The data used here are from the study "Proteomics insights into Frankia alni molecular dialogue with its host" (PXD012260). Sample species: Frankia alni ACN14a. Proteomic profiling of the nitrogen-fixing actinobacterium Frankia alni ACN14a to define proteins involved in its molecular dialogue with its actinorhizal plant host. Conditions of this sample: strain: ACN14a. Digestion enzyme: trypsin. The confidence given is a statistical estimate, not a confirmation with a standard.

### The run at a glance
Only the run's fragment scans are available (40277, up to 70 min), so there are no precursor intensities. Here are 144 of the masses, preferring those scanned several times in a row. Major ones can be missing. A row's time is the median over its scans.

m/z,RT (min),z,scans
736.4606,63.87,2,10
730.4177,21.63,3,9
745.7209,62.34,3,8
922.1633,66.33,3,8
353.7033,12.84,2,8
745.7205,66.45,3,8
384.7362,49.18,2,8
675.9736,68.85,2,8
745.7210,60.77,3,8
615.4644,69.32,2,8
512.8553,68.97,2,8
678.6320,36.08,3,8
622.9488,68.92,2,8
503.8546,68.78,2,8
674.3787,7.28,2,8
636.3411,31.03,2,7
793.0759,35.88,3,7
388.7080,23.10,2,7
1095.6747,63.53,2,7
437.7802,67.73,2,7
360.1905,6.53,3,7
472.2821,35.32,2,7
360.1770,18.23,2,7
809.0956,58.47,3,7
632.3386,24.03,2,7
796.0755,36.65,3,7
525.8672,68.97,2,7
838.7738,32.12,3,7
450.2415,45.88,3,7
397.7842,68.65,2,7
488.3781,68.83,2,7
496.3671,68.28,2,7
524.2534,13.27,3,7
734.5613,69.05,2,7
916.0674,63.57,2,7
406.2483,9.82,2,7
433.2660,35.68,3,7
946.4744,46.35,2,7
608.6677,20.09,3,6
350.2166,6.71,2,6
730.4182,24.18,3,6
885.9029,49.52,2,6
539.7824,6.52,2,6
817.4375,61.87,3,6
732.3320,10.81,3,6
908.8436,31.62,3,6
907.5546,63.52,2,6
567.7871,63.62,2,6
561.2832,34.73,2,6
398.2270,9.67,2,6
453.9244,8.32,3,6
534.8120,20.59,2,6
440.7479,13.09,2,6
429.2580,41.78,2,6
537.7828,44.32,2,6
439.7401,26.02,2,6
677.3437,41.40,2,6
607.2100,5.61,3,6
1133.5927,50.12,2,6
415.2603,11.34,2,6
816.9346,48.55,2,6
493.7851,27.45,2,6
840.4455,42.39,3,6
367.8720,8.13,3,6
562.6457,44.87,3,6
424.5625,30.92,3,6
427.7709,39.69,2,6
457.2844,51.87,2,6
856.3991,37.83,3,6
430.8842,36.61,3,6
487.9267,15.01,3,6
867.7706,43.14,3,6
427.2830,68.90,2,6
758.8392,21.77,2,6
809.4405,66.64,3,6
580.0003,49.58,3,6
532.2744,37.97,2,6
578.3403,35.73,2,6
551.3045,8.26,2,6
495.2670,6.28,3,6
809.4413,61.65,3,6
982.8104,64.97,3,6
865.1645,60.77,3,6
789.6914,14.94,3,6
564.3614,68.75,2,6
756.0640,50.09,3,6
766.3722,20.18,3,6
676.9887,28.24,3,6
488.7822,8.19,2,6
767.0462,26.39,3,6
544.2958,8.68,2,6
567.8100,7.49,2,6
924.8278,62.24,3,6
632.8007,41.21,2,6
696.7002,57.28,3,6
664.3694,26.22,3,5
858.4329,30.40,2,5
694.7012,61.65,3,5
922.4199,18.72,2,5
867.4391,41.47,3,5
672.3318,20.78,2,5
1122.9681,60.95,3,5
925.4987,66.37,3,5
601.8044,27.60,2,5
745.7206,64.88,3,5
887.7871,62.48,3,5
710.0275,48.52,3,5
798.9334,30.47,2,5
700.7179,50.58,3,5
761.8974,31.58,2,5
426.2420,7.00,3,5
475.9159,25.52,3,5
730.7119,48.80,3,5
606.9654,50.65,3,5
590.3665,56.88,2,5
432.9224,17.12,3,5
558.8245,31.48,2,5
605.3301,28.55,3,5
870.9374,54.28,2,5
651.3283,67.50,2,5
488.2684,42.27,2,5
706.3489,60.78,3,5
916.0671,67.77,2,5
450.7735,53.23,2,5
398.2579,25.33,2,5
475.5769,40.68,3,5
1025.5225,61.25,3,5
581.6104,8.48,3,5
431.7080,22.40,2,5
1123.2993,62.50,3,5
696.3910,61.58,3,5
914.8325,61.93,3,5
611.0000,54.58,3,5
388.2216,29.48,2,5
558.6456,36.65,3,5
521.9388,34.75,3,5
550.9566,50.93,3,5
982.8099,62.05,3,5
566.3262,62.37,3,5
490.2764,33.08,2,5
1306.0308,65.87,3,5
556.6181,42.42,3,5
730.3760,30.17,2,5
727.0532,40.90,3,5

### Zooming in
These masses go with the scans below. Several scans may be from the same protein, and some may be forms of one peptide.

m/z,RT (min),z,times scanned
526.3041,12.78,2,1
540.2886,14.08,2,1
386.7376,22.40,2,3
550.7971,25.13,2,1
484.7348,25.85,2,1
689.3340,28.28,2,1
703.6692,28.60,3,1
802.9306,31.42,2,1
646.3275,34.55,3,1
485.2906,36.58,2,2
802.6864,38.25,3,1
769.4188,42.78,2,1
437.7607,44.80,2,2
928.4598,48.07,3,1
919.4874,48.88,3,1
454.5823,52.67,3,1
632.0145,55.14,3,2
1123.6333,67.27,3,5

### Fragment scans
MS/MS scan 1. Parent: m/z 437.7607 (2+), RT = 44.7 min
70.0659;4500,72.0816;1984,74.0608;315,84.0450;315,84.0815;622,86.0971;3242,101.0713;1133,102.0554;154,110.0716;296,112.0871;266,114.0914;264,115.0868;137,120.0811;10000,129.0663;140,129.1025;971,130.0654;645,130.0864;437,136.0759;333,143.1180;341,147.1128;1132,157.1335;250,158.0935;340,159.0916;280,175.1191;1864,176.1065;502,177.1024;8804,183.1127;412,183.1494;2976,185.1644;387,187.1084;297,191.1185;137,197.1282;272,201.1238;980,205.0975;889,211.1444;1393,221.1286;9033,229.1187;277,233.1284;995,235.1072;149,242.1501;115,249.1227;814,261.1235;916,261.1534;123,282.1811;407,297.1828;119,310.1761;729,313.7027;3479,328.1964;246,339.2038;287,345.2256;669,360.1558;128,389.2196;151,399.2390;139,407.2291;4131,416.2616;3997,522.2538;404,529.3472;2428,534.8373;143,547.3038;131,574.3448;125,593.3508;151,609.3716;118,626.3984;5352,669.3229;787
Shortlist:
#1 TFPLAGIR | 99%
Protein: Formyl-CoA transferase (FRAAL3480, Q0RK36)
Annotated peaks: y1 = 175.1191, y3 = 345.2256, y4 = 416.2616, y5 = 529.3472, y6 = 626.3984, y6^2+ = 313.7027, b2 = 249.1227, y1-NH3 = 158.0935, y3-NH3 = 328.1964, y4-NH3 = 399.2390, y6-NH3 = 609.3716, a1 = 74.0608, a2 = 221.1286, internal AG-CO = 101.0713, internal AG = 129.0663, internal PL-CO = 183.1494, internal PL = 211.1444, internal LAG = 242.1501, internal PLA = 282.1811, internal PLAG = 339.2038, immonium P = 70.0659, immonium L/I = 86.0971, immonium R-NH3 = 112.0871, immonium F = 120.0811

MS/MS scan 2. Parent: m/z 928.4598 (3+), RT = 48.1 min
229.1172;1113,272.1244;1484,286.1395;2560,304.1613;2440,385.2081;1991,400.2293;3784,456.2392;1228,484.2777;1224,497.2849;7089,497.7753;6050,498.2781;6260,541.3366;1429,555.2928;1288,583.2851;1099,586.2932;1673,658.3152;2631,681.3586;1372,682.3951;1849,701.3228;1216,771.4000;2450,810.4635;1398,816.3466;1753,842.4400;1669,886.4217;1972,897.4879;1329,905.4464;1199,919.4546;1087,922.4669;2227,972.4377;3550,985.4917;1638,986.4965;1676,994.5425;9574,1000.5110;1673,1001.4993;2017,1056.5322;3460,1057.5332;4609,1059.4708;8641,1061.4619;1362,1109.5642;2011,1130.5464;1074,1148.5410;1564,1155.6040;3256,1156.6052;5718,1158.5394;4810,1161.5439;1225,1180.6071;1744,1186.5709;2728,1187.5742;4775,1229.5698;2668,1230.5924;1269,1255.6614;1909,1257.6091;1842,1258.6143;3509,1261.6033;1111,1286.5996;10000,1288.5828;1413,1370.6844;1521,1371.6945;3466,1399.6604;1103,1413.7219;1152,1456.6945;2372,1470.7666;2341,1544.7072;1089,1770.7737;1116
Shortlist:
#1 QDPAFHLLAGDIC[+57.0215]YADPSGAGKPPQR as its M+2 isotope | 90%
Protein: Phosphoesterase (FRAAL3959, Q0RIR4)
Annotated peaks: y3 = 400.2293, y4 = 497.2849, y6 = 682.3951, y8 = 810.4635, y9 = 897.4879, y10 = 994.5425, y10^2+ = 497.7753, y11 = 1109.5642, y11^2+ = 555.2928, y12 = 1180.6071, b8 = 922.4669, b11^2+ = 583.2851, y17-NH3^2+ = 886.4217, b8-NH3 = 905.4464, b11-NH3 = 1148.5410, b12-NH3 = 1261.6033, b16-NH3 = 1770.7737, internal GDI = 286.1395, y10^2+ isotope = 498.2781

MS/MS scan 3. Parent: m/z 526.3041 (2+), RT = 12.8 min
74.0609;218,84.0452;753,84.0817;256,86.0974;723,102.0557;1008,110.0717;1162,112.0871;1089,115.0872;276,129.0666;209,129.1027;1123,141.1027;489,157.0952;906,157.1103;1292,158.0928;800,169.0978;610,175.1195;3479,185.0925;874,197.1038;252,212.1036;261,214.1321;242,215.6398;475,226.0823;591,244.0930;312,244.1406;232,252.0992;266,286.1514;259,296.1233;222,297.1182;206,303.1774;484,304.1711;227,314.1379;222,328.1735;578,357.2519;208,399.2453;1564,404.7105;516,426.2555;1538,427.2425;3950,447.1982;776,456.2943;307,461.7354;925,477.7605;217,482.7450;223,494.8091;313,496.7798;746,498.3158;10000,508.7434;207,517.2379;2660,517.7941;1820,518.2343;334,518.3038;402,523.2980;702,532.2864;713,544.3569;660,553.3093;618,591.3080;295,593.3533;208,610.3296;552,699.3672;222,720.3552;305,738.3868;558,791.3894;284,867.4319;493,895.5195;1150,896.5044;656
Shortlist:
#1 RPVAEPVGAR | 60%
#2 anything else | 40%
Protein: Deoxyribodipyrimidine photolyase (DNA photolyase) (Photoreactivating enzyme) (FRAAL0101, Q0RUF8), if the peptide is right
Annotated peaks: y1 = 175.1195, y3 = 303.1774, y7 = 699.3672, b5 = 553.3093, y1-H2O = 157.1103, y1-NH3 = 158.0928, y3-NH3 = 286.1514, y6-H2O = 610.3296, parent-NH3^2+ = 517.7941, immonium E-H2O = 84.0452, immonium E = 102.0557, immonium R-NH3 = 112.0871

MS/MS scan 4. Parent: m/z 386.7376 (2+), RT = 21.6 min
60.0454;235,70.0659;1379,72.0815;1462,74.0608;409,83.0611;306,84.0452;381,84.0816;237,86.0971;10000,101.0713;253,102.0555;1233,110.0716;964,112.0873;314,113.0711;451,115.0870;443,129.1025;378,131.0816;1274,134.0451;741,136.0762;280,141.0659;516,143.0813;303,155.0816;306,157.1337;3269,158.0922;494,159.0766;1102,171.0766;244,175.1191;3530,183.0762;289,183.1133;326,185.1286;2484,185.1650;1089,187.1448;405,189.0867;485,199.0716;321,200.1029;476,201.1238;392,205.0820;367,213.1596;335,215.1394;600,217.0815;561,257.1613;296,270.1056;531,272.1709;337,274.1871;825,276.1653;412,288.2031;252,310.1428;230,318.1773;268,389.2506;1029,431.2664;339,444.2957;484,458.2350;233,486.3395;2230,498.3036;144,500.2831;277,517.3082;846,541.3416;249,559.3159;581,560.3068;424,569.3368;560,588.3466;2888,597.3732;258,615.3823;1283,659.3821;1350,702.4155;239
Shortlist:
#1 LAAQLTR | 95%
Protein: Phosphoesterase (FRAAL3959, Q0RIR4)
Annotated peaks: y1 = 175.1191, y2 = 276.1653, y3 = 389.2506, y4 = 517.3082, y5 = 588.3466, y6 = 659.3821, b2 = 185.1286, y1-NH3 = 158.0922, y4-NH3 = 500.2831, a2 = 157.1337, internal AA-CO = 115.0870, internal AA = 143.0813, internal LT-CO = 187.1448, internal AQ = 200.1029, internal LT = 215.1394, immonium T = 74.0608, immonium Q-NH3 = 84.0452, immonium L/I = 86.0971, immonium Q = 101.0713, immonium R-NH3 = 112.0873

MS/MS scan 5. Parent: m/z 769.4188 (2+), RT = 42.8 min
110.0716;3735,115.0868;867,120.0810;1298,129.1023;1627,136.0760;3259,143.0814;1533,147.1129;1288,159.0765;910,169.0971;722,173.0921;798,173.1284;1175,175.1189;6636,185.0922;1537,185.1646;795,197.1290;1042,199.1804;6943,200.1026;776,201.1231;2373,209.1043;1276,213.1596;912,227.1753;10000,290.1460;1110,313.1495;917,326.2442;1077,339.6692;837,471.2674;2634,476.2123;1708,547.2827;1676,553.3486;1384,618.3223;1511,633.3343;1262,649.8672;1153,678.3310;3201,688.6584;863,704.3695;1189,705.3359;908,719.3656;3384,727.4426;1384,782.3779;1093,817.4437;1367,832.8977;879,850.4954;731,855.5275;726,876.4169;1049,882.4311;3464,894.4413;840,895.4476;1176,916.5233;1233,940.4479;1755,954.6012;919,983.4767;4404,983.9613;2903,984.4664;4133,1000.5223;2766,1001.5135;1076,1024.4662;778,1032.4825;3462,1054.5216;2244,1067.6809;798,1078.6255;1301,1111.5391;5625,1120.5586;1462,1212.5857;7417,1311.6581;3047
Shortlist:
#1 LLVTGATYTAGSIDR | 90%
Protein: Penicillin-binding protein transpeptidase domain-containing protein (FRAAL5852, Q0RDI5)
Annotated peaks: y1 = 175.1189, y2 = 290.1460, y5 = 547.2827, y6 = 618.3223, y7 = 719.3656, y8 = 882.4311, y9 = 983.4767, y10 = 1054.5216, y11 = 1111.5391, y12 = 1212.5857, y13 = 1311.6581, b2 = 227.1753, b3 = 326.2442, a2 = 199.1804, internal TG = 159.0765, internal AT = 173.0921, internal VT-CO = 173.1284, internal LV-CO = 185.1646, internal VT = 201.1231, internal LV = 213.1596, immonium Y = 136.0760

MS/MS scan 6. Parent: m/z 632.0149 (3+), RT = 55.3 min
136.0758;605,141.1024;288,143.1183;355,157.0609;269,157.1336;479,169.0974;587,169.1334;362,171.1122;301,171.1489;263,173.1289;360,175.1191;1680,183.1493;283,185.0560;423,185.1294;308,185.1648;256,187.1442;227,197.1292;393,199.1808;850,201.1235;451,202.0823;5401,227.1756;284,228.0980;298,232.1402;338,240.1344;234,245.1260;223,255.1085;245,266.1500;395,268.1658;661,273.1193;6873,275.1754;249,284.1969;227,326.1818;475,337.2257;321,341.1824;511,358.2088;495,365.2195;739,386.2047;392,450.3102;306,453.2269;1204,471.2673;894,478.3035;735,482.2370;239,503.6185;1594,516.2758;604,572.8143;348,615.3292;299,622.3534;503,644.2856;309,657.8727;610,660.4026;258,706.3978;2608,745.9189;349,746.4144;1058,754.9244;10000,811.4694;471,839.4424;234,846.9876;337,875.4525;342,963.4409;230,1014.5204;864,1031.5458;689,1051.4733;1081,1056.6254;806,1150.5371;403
Shortlist:
#1 SNAIPPAVLPPLRDFMR | 99%
Protein: Penicillin-binding protein transpeptidase domain-containing protein (FRAAL5852, Q0RDI5)
Annotated peaks: y1 = 175.1191, y3 = 453.2269, y8 = 1031.5458, y8^2+ = 516.2758, y9^2+ = 572.8143, y10^2+ = 622.3534, y11^2+ = 657.8727, y12^2+ = 706.3978, y13^2+ = 754.9244, y14^2+ = 811.4694, y15^2+ = 846.9876, b2 = 202.0823, b3 = 273.1193, b4 = 386.2047, y8-NH3 = 1014.5204, y13-H2O^2+ = 745.9189, y13-NH3^2+ = 746.4144, b2-NH3 = 185.0560, b3-H2O = 255.1085, a3 = 245.1260, a4 = 358.2088, internal PA-CO = 141.1024, internal AV-CO = 143.1183, internal AI-CO = 157.1336, internal PA = 169.0974, internal AV = 171.1122, internal AI = 185.1294, internal PPA = 266.1500, internal PAV = 268.1658, internal AVL = 284.1969, internal PPAV = 365.2195, internal PPAVL = 478.3035

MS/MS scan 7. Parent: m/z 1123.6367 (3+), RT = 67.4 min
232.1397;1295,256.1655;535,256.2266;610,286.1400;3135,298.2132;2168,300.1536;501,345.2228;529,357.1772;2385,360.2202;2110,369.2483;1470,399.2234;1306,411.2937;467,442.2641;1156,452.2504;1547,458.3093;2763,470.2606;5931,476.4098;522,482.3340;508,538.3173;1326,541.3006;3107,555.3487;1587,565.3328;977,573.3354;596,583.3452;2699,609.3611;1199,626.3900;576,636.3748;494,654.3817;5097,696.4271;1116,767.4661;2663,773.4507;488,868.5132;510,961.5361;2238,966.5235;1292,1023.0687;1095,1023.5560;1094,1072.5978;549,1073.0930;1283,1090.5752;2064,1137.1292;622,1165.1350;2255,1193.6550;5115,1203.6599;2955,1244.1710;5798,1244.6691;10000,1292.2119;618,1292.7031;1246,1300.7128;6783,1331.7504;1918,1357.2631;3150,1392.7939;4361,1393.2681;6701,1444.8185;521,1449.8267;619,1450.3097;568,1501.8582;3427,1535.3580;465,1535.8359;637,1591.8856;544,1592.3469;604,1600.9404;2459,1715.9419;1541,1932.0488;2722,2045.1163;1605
Shortlist: no reliable match
Some peaks fit a peptide that may have been co-isolated: AILGDIAILTGGQVISEDVGLKLESTSLDLLGR (3+), giving y2 = 232.1397, b3 = 298.2132, y3 = 345.2228, y4 = 458.3093, b5 = 470.2606, y5 = 573.3354, b6 = 583.3452, b7 = 654.3817, b8 = 767.4661, y7 = 773.4507, y9 = 961.5361, y10 = 1090.5752, y11 = 1203.6599, y12 = 1331.7504, y14 = 1501.8582, y19 = 2045.1163

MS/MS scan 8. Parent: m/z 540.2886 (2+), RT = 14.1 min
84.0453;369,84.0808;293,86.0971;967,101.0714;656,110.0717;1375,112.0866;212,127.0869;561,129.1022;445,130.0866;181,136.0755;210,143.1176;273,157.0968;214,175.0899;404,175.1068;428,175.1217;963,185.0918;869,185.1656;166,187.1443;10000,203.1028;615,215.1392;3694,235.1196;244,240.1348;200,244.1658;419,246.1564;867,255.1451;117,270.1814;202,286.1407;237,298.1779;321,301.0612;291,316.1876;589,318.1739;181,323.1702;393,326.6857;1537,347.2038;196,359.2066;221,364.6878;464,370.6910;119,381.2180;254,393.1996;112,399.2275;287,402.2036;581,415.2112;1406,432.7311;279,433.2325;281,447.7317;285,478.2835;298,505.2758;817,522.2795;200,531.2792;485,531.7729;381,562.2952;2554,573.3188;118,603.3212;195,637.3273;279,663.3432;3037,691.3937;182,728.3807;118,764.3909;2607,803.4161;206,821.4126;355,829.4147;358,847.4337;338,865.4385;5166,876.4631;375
Shortlist:
#1 TLTTTGGTATR | 99%
Protein: Penicillin-binding protein transpeptidase domain-containing protein (FRAAL5852, Q0RDI5)
Annotated peaks: y1 = 175.1217, y3 = 347.2038, y5 = 505.2758, y6 = 562.2952, y7 = 663.3432, y8 = 764.3909, y9 = 865.4385, b2 = 215.1392, b3 = 316.1876, y7-H2O^2+ = 323.1702, y9-H2O = 847.4337, b3-H2O = 298.1779, b4-H2O = 399.2275, a2 = 187.1443, parent-H2O^2+ = 531.2792, parent-NH3^2+ = 531.7729, internal TT-CO = 175.1068, internal TT-H2O = 185.0918, internal TT = 203.1028, immonium L/I = 86.0971, immonium R-NH3 = 112.0866

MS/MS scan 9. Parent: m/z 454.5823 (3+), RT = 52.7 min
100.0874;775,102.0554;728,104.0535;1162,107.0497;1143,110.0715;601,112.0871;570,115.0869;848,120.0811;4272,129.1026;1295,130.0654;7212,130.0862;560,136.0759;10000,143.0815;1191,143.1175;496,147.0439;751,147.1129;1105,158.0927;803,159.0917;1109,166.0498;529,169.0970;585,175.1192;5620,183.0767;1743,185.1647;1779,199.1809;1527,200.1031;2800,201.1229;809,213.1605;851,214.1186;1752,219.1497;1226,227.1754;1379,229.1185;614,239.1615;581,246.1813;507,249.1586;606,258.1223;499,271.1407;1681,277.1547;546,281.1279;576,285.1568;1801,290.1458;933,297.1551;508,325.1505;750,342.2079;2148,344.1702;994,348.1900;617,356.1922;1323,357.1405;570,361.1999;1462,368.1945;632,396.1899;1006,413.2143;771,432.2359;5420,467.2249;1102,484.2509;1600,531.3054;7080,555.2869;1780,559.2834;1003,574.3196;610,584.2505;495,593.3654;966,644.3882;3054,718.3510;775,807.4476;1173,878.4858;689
Shortlist:
#1 AQAAAAAYLVAWR | 99%
Protein: Penicillin-binding protein transpeptidase domain-containing protein (FRAAL5852, Q0RDI5)
Annotated peaks: y1 = 175.1192, y2 = 361.1999, y3 = 432.2359, y4 = 531.3054, y5 = 644.3882, y6 = 807.4476, y7 = 878.4858, b2 = 200.1031, b3 = 271.1407, b5 = 413.2143, b6 = 484.2509, b7 = 555.2869, b8 = 718.3510, y1-NH3 = 158.0927, y2-NH3 = 344.1702, b2-NH3 = 183.0767, b4-NH3 = 325.1505, b5-NH3 = 396.1899, b6-NH3 = 467.2249, internal AA-CO = 115.0869, internal AA = 143.0815, internal LV-CO = 185.1647, internal LV = 213.1605, internal AAA = 214.1186, internal YL-CO = 249.1586, internal AW = 258.1223, internal YL = 277.1547, internal AAAA = 285.1568, internal AYL = 348.1900, immonium R-NH3 = 112.0871, immonium Y = 136.0759, immonium W = 159.0917

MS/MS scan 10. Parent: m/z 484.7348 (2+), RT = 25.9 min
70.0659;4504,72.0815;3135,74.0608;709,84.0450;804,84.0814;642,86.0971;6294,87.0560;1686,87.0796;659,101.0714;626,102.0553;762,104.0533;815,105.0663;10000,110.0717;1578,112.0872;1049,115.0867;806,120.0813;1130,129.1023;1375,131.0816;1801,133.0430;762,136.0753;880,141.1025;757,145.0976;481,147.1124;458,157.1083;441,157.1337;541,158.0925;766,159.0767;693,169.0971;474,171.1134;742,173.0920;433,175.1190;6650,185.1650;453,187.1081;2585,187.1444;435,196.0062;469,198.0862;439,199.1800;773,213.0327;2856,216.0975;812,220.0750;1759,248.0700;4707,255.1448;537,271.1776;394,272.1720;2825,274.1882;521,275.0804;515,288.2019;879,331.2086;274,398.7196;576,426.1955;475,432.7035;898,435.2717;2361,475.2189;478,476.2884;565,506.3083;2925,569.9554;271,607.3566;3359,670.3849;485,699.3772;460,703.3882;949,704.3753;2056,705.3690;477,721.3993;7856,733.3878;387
Shortlist:
#1 SC[+57.0215]NTAFIR | 99%
Protein: Penicillin-binding protein transpeptidase domain-containing protein (FRAAL5852, Q0RDI5)
Annotated peaks: y1 = 175.1190, y2 = 288.2019, y3 = 435.2717, y4 = 506.3083, y5 = 607.3566, y6 = 721.3993, b2 = 248.0700, y1-H2O = 157.1083, y1-NH3 = 158.0925, y2-NH3 = 271.1776, y6-H2O = 703.3882, y6-NH3 = 704.3753, y7-NH3^2+ = 432.7035, a2 = 220.0750, internal TA-CO = 145.0976, internal TA = 173.0920, internal NT-H2O = 198.0862, internal NT = 216.0975, internal C[+57.0215]N = 275.0804, immonium T = 74.0608, immonium L/I = 86.0971, immonium N = 87.0560, immonium R-NH3 = 112.0872, immonium F = 120.0813, immonium C(cam) = 133.0430

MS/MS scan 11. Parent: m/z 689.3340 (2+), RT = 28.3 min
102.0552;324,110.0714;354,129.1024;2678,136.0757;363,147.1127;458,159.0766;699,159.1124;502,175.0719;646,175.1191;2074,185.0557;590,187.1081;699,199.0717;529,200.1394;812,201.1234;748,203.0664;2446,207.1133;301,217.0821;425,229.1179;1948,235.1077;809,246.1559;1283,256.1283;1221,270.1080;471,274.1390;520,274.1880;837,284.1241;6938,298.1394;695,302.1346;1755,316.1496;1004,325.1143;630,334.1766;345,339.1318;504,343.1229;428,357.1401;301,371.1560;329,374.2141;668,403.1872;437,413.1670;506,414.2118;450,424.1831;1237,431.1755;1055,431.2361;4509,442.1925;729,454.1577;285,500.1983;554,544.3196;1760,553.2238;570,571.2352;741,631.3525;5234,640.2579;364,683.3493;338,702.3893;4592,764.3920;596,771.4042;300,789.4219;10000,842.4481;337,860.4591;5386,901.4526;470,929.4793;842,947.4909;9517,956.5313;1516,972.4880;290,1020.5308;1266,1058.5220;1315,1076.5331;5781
Shortlist:
#1 DSVESASASIGQAR | 99%
Protein: Penicillin-binding protein transpeptidase domain-containing protein (FRAAL5852, Q0RDI5)
Annotated peaks: y1 = 175.1191, y2 = 246.1559, y3 = 374.2141, y4 = 431.2361, y5 = 544.3196, y6 = 631.3525, y7 = 702.3893, y8 = 789.4219, y9 = 860.4591, y10 = 947.4909, y11 = 1076.5331, b2 = 203.0664, b3 = 302.1346, b4 = 431.1755, y4-NH3 = 414.2118, y8-H2O = 771.4042, y9-H2O = 842.4481, y10-H2O = 929.4793, y11-H2O = 1058.5220, b2-H2O = 185.0557, b3-H2O = 284.1241, b4-H2O = 413.1670, b5-H2O = 500.1983, b6-H2O = 571.2352, a2 = 175.0719, a3 = 274.1390, internal SA = 159.0766, internal SV-CO = 159.1124, internal SV = 187.1081, internal ES-H2O = 199.0717, internal SI = 201.1234, internal ES = 217.0821, internal VE = 229.1179, internal SVE-H2O = 298.1394, internal SVE = 316.1496, immonium E = 102.0552

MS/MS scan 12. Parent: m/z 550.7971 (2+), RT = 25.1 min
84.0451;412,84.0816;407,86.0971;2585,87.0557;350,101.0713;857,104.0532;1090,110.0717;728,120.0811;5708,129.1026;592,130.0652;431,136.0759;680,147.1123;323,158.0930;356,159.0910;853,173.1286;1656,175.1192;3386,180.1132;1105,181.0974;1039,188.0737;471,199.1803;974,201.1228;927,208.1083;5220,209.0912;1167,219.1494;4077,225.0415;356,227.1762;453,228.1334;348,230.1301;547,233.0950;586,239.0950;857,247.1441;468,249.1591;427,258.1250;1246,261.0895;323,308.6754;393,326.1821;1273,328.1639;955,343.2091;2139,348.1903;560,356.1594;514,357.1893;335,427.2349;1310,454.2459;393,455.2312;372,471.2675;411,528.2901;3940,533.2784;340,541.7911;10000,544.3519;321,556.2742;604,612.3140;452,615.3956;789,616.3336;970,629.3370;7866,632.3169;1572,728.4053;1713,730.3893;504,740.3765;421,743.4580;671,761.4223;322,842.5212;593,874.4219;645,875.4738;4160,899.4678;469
Shortlist:
#1 QPFVTGQPAR | 99%
Protein: Penicillin-binding protein transpeptidase domain-containing protein (FRAAL5852, Q0RDI5)
Annotated peaks: y1 = 175.1192, y3 = 343.2091, y4 = 471.2675, y5 = 528.2901, y6 = 629.3370, y7 = 728.4053, y8 = 875.4738, y1-NH3 = 158.0930, y3-NH3 = 326.1821, b2-H2O = 208.1083, b2-NH3 = 209.0912, b3-NH3 = 356.1594, b4-H2O = 454.2459, b4-NH3 = 455.2312, b5-NH3 = 556.2742, b6-H2O = 612.3140, b7-H2O = 740.3765, a1 = 101.0713, parent-H2O^2+ = 541.7911, internal VT-CO = 173.1286, internal VT = 201.1228, internal FV-CO = 219.1494, internal FV = 247.1441, internal FVT = 348.1903, immonium Q-NH3 = 84.0451, immonium F = 120.0811
Likely interfering peptide: WAVQAAAVRK (2+), giving y1 = 147.1123, b2 = 258.1250, b3 = 357.1893, y6 = 615.3956, y7 = 743.4580, y8 = 842.5212

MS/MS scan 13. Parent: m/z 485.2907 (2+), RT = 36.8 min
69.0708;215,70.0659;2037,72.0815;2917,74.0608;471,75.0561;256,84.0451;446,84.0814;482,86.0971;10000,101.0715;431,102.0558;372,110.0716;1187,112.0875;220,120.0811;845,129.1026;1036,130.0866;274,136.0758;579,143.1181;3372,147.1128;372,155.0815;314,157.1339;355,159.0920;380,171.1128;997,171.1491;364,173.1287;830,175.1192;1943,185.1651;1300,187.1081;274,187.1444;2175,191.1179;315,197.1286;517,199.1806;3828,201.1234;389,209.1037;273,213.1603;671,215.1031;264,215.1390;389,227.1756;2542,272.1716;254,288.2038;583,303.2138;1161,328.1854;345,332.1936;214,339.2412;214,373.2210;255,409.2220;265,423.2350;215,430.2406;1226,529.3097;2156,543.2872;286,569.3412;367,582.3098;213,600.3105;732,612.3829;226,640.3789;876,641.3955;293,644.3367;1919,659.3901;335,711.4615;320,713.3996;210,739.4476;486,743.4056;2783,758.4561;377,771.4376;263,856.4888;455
Shortlist:
#1 ILVDVGPTR | 99%
Protein: Phosphoesterase (FRAAL3959, Q0RIR4)
Annotated peaks: y1 = 175.1192, y3 = 373.2210, y4 = 430.2406, y5 = 529.3097, y6 = 644.3367, y7 = 743.4056, y8 = 856.4888, b2 = 227.1756, a2 = 199.1806, internal GP = 155.0815, internal LV-CO = 185.1651, internal VD-CO = 187.1081, internal LV = 213.1603, internal VD = 215.1031, internal LVD = 328.1854, immonium P = 70.0659, immonium V = 72.0815, immonium T = 74.0608, immonium L/I = 86.0971, immonium R-NH3 = 112.0875

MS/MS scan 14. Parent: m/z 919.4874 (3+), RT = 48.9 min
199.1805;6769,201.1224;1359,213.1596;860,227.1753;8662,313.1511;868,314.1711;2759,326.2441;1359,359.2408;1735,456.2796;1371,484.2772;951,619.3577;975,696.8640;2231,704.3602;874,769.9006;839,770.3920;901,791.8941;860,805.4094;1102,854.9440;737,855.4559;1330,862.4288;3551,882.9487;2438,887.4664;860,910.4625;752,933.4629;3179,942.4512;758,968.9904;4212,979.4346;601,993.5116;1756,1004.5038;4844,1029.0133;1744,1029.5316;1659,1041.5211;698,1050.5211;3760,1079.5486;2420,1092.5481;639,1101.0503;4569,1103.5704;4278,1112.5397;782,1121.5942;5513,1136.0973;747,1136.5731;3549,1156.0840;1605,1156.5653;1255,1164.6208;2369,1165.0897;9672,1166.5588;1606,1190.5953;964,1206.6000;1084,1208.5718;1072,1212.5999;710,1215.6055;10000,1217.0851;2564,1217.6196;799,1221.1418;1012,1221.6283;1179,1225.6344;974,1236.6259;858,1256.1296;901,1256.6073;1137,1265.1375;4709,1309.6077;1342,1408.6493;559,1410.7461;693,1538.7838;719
Shortlist:
#1 LLVTGATYTAGSIDRN[+0.9840]GTTATAPYLAR as its M+1 isotope | 50%
#2 anything else | 50%
Protein: Penicillin-binding protein transpeptidase domain-containing protein (FRAAL5852, Q0RDI5), if the peptide is right
Annotated peaks: y3 = 359.2408, y5 = 619.3577, y11 = 1121.5942, y12 = 1236.6259, y13^2+ = 696.8640, y17^2+ = 882.9487, y19^2+ = 968.9904, y20^2+ = 1050.5211, y21^2+ = 1101.0503, y22^2+ = 1136.5731, y23^2+ = 1165.0897, y24^2+ = 1215.6055, y25^2+ = 1265.1375, b2 = 227.1753, b3 = 326.2441, y20-H2O^2+ = 1041.5211, y21-NH3^2+ = 1092.5481, y23-H2O^2+ = 1156.0840, y23-NH3^2+ = 1156.5653, y24-H2O^2+ = 1206.6000, y25-H2O^2+ = 1256.1296, y25-NH3^2+ = 1256.6073, b24-NH3^2+ = 1190.5953, a2 = 199.1805, internal VT = 201.1224, internal LV = 213.1596

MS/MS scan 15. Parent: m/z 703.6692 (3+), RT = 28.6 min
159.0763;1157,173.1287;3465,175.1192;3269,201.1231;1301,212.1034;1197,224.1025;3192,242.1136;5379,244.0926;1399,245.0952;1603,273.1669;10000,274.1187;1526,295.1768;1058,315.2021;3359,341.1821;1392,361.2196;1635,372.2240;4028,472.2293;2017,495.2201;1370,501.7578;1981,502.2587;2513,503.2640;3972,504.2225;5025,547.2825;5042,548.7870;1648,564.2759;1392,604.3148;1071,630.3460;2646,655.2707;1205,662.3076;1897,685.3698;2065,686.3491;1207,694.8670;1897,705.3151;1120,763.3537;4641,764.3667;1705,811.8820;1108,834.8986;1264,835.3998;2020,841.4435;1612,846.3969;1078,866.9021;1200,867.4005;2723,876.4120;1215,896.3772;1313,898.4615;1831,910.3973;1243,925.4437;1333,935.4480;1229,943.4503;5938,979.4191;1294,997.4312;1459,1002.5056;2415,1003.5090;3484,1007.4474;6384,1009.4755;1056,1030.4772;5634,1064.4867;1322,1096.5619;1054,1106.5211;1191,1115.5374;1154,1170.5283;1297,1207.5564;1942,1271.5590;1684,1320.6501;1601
Shortlist:
#1 GTTVQTLHTYPM[+15.9949]TDGESVR | 99%
Protein: Penicillin-binding protein transpeptidase domain-containing protein (FRAAL5852, Q0RDI5)
Annotated peaks: y1 = 175.1192, y3 = 361.2196, y5 = 547.2825, y6 = 662.3076, y7 = 763.3537, y8 = 910.3973, y9 = 1007.4474, y9^2+ = 504.2225, y10 = 1170.5283, y11 = 1271.5590, y14^2+ = 811.8820, y16^2+ = 925.4437, b2 = 159.0763, y8-CH4SO = 846.3969, y9-CH4SO = 943.4503, y9-CH4SO^2+ = 472.2293, y9-H2O^2+ = 495.2201, y11-CH4SO = 1207.5564, y15-H2O^2+ = 866.9021, y15-NH3^2+ = 867.4005, b3-H2O = 242.1136, b4-H2O = 341.1821

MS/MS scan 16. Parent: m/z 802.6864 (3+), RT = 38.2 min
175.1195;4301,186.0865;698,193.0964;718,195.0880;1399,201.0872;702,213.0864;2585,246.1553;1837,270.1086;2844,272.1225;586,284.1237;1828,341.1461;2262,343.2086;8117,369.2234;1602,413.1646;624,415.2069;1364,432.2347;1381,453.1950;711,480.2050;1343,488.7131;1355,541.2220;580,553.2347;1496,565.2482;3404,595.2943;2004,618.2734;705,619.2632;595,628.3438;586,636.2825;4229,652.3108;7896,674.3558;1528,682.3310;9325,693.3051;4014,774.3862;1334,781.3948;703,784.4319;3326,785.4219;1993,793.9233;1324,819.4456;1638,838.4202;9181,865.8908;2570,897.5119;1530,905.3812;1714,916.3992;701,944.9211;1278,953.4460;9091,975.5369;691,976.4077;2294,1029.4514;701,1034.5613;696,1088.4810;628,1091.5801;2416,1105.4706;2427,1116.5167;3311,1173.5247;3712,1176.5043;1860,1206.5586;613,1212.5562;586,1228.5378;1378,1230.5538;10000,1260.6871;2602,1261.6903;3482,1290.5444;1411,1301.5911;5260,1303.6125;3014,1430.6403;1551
Shortlist:
#1 GHGQGQAGPDAEAGGYDGVSYWAR | 99%
Protein: Formyl-CoA transferase (FRAAL3480, Q0RK36)
Annotated peaks: y1 = 175.1195, y2 = 246.1553, y3 = 432.2347, y4 = 595.2943, y5 = 682.3310, y6 = 781.3948, y7 = 838.4202, y8 = 953.4460, y9 = 1116.5167, y10 = 1173.5247, y11 = 1230.5538, y12 = 1301.5911, y13 = 1430.6403, b2 = 195.0880, b6 = 565.2482, b7 = 636.2825, b8 = 693.3051, b10 = 905.3812, b10^2+ = 453.1950, b11 = 976.4077, b11^2+ = 488.7131, b12 = 1105.4706, b12^2+ = 553.2347, b13 = 1176.5043, b15 = 1290.5444, y3-NH3 = 415.2069, y11-H2O = 1212.5562, b7-H2O = 618.2734, b7-NH3 = 619.2632, b11-NH3^2+ = 480.2050, internal GQ = 186.0865, internal AE = 201.0872, internal PD = 213.0864, internal GPD = 270.1086, internal AEA = 272.1225, internal PDA = 284.1237, internal AGPD = 341.1461, internal PDAE = 413.1646, internal PDAEAG = 541.2220

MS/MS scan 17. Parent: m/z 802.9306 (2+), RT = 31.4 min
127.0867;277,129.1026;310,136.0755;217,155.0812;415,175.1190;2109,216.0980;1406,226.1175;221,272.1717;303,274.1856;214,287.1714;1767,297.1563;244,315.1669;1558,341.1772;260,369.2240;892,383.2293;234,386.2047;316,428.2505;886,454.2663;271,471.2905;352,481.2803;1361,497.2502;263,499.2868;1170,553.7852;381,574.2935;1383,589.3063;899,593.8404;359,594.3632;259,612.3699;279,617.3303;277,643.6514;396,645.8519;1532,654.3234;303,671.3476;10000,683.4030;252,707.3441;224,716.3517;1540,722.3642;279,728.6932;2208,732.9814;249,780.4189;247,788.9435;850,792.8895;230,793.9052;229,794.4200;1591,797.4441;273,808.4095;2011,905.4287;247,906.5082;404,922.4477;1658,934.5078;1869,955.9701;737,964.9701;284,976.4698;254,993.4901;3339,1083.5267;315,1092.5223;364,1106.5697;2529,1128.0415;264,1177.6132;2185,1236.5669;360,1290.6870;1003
Shortlist:
#1 TGGVLALANHPPSGASR | 99%
Protein: Penicillin-binding protein transpeptidase domain-containing protein (FRAAL5852, Q0RDI5)
Annotated peaks: y1 = 175.1190, y6 = 574.2935, y7 = 671.3476, y8 = 808.4095, y9 = 922.4477, y10 = 993.4901, y10^2+ = 497.2502, y11 = 1106.5697, y11^2+ = 553.7852, y12 = 1177.6132, y12^2+ = 589.3063, y13 = 1290.6870, y13^2+ = 645.8519, b3 = 216.0980, b4 = 315.1669, b5 = 428.2505, b6 = 499.2868, b7 = 612.3699, b8 = 683.4030, b9 = 797.4441, b10 = 934.5078, y7-NH3 = 654.3234, y9-NH3 = 905.4287, y10-NH3 = 976.4698, b4-H2O = 297.1563, b6-H2O = 481.2803, b7-H2O = 594.3632, b9-NH3 = 780.4189, a4 = 287.1714, a6 = 471.2905, parent-NH3^2+ = 794.4200

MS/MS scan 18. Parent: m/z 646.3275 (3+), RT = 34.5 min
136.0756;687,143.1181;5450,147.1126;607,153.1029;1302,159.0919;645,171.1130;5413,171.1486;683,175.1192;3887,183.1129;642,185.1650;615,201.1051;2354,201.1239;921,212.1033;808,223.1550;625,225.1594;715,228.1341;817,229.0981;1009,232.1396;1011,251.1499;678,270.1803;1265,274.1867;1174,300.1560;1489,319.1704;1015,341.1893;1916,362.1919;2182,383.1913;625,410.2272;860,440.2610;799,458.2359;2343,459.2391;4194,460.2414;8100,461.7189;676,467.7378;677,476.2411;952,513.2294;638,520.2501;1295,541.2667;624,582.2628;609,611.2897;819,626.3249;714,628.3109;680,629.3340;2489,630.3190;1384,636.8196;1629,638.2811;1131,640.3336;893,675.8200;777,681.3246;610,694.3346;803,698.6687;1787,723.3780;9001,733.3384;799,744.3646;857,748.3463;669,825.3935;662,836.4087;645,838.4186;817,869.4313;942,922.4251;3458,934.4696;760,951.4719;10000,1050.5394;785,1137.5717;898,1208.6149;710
Shortlist:
#1 AVVTEGTAASVPMPGEVHGK | 90%
Protein: Penicillin-binding protein transpeptidase domain-containing protein (FRAAL5852, Q0RDI5)
Annotated peaks: y1 = 147.1126, y3 = 341.1893, y4 = 440.2610, y6 = 626.3249, y7 = 723.3780, y7^2+ = 362.1919, y9 = 951.4719, y9^2+ = 476.2411, y10 = 1050.5394, y11 = 1137.5717, y12 = 1208.6149, b2 = 171.1130, b3 = 270.1803, y8-H2O = 836.4087, y17-H2O^2+ = 825.3935, b2-H2O = 153.1029, b10-H2O = 869.4313, a2 = 143.1181, internal VT-H2O = 183.1129, internal PM-CO = 201.1051, internal VT = 201.1239, internal PM = 229.0981, internal PGEV = 383.1913, internal PGEVH = 520.2501, internal PMPGEV = 611.2897

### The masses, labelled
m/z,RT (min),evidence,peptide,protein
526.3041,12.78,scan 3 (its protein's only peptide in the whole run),RPVAEPVGAR (uncertain),"Deoxyribodipyrimidine photolyase (DNA photolyase) (Photoreactivating enzyme) (Q0RUF8), if the peptide is right (rests on one peptide)"
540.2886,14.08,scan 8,TLTTTGGTATR,Penicillin-binding protein transpeptidase domain-containing protein (Q0RDI5)
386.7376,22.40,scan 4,LAAQLTR,Phosphoesterase (Q0RIR4)
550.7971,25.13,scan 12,QPFVTGQPAR,Penicillin-binding protein transpeptidase domain-containing protein (Q0RDI5)
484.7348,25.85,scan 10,SC[+57.0215]NTAFIR,Penicillin-binding protein transpeptidase domain-containing protein (Q0RDI5)
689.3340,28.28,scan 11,DSVESASASIGQAR,Penicillin-binding protein transpeptidase domain-containing protein (Q0RDI5)
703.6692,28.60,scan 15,GTTVQTLHTYPM[+15.9949]TDGESVR,Penicillin-binding protein transpeptidase domain-containing protein (Q0RDI5)
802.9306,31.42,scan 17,TGGVLALANHPPSGASR,Penicillin-binding protein transpeptidase domain-containing protein (Q0RDI5)
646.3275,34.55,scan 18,AVVTEGTAASVPMPGEVHGK,Penicillin-binding protein transpeptidase domain-containing protein (Q0RDI5)
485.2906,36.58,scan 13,ILVDVGPTR,Phosphoesterase (Q0RIR4)
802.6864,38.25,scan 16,GHGQGQAGPDAEAGGYDGVSYWAR,Formyl-CoA transferase (Q0RK36)
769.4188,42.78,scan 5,LLVTGATYTAGSIDR,Penicillin-binding protein transpeptidase domain-containing protein (Q0RDI5)
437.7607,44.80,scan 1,TFPLAGIR,Formyl-CoA transferase (Q0RK36)
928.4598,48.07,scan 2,QDPAFHLLAGDIC[+57.0215]YADPSGAGKPPQR as its M+2 isotope,Phosphoesterase (Q0RIR4)
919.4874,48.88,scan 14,LLVTGATYTAGSIDRN[+0.9840]GTTATAPYLAR as its M+1 isotope (uncertain),"Penicillin-binding protein transpeptidase domain-containing protein (Q0RDI5), if the peptide is right"
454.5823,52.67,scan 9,AQAAAAAYLVAWR,Penicillin-binding protein transpeptidase domain-containing protein (Q0RDI5)
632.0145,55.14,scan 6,SNAIPPAVLPPLRDFMR,Penicillin-binding protein transpeptidase domain-containing protein (Q0RDI5)
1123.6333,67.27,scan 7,unassigned,-

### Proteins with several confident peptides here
- Scans 1 and 16: 2 peptides of Formyl-CoA transferase (FRAAL3480, Q0RK36). These scans cover residues 2-9 and 127-150 of its 403 residues.
- Scans 2, 4 and 13: 3 peptides of Phosphoesterase (FRAAL3959, Q0RIR4). These scans cover residues 88-94, 101-109 and 232-257 of its 560 residues.
- Scans 5, 6, 8, 9, 10, 11, 12, 15, 17 and 18: 10 peptides of Penicillin-binding protein transpeptidase domain-containing protein (FRAAL5852, Q0RDI5). These scans cover residues 28-51, 129-143, 261-279, 311-327, 391-398, 437-450 and 472-518 of its 583 residues. Scan 14 may belong here too.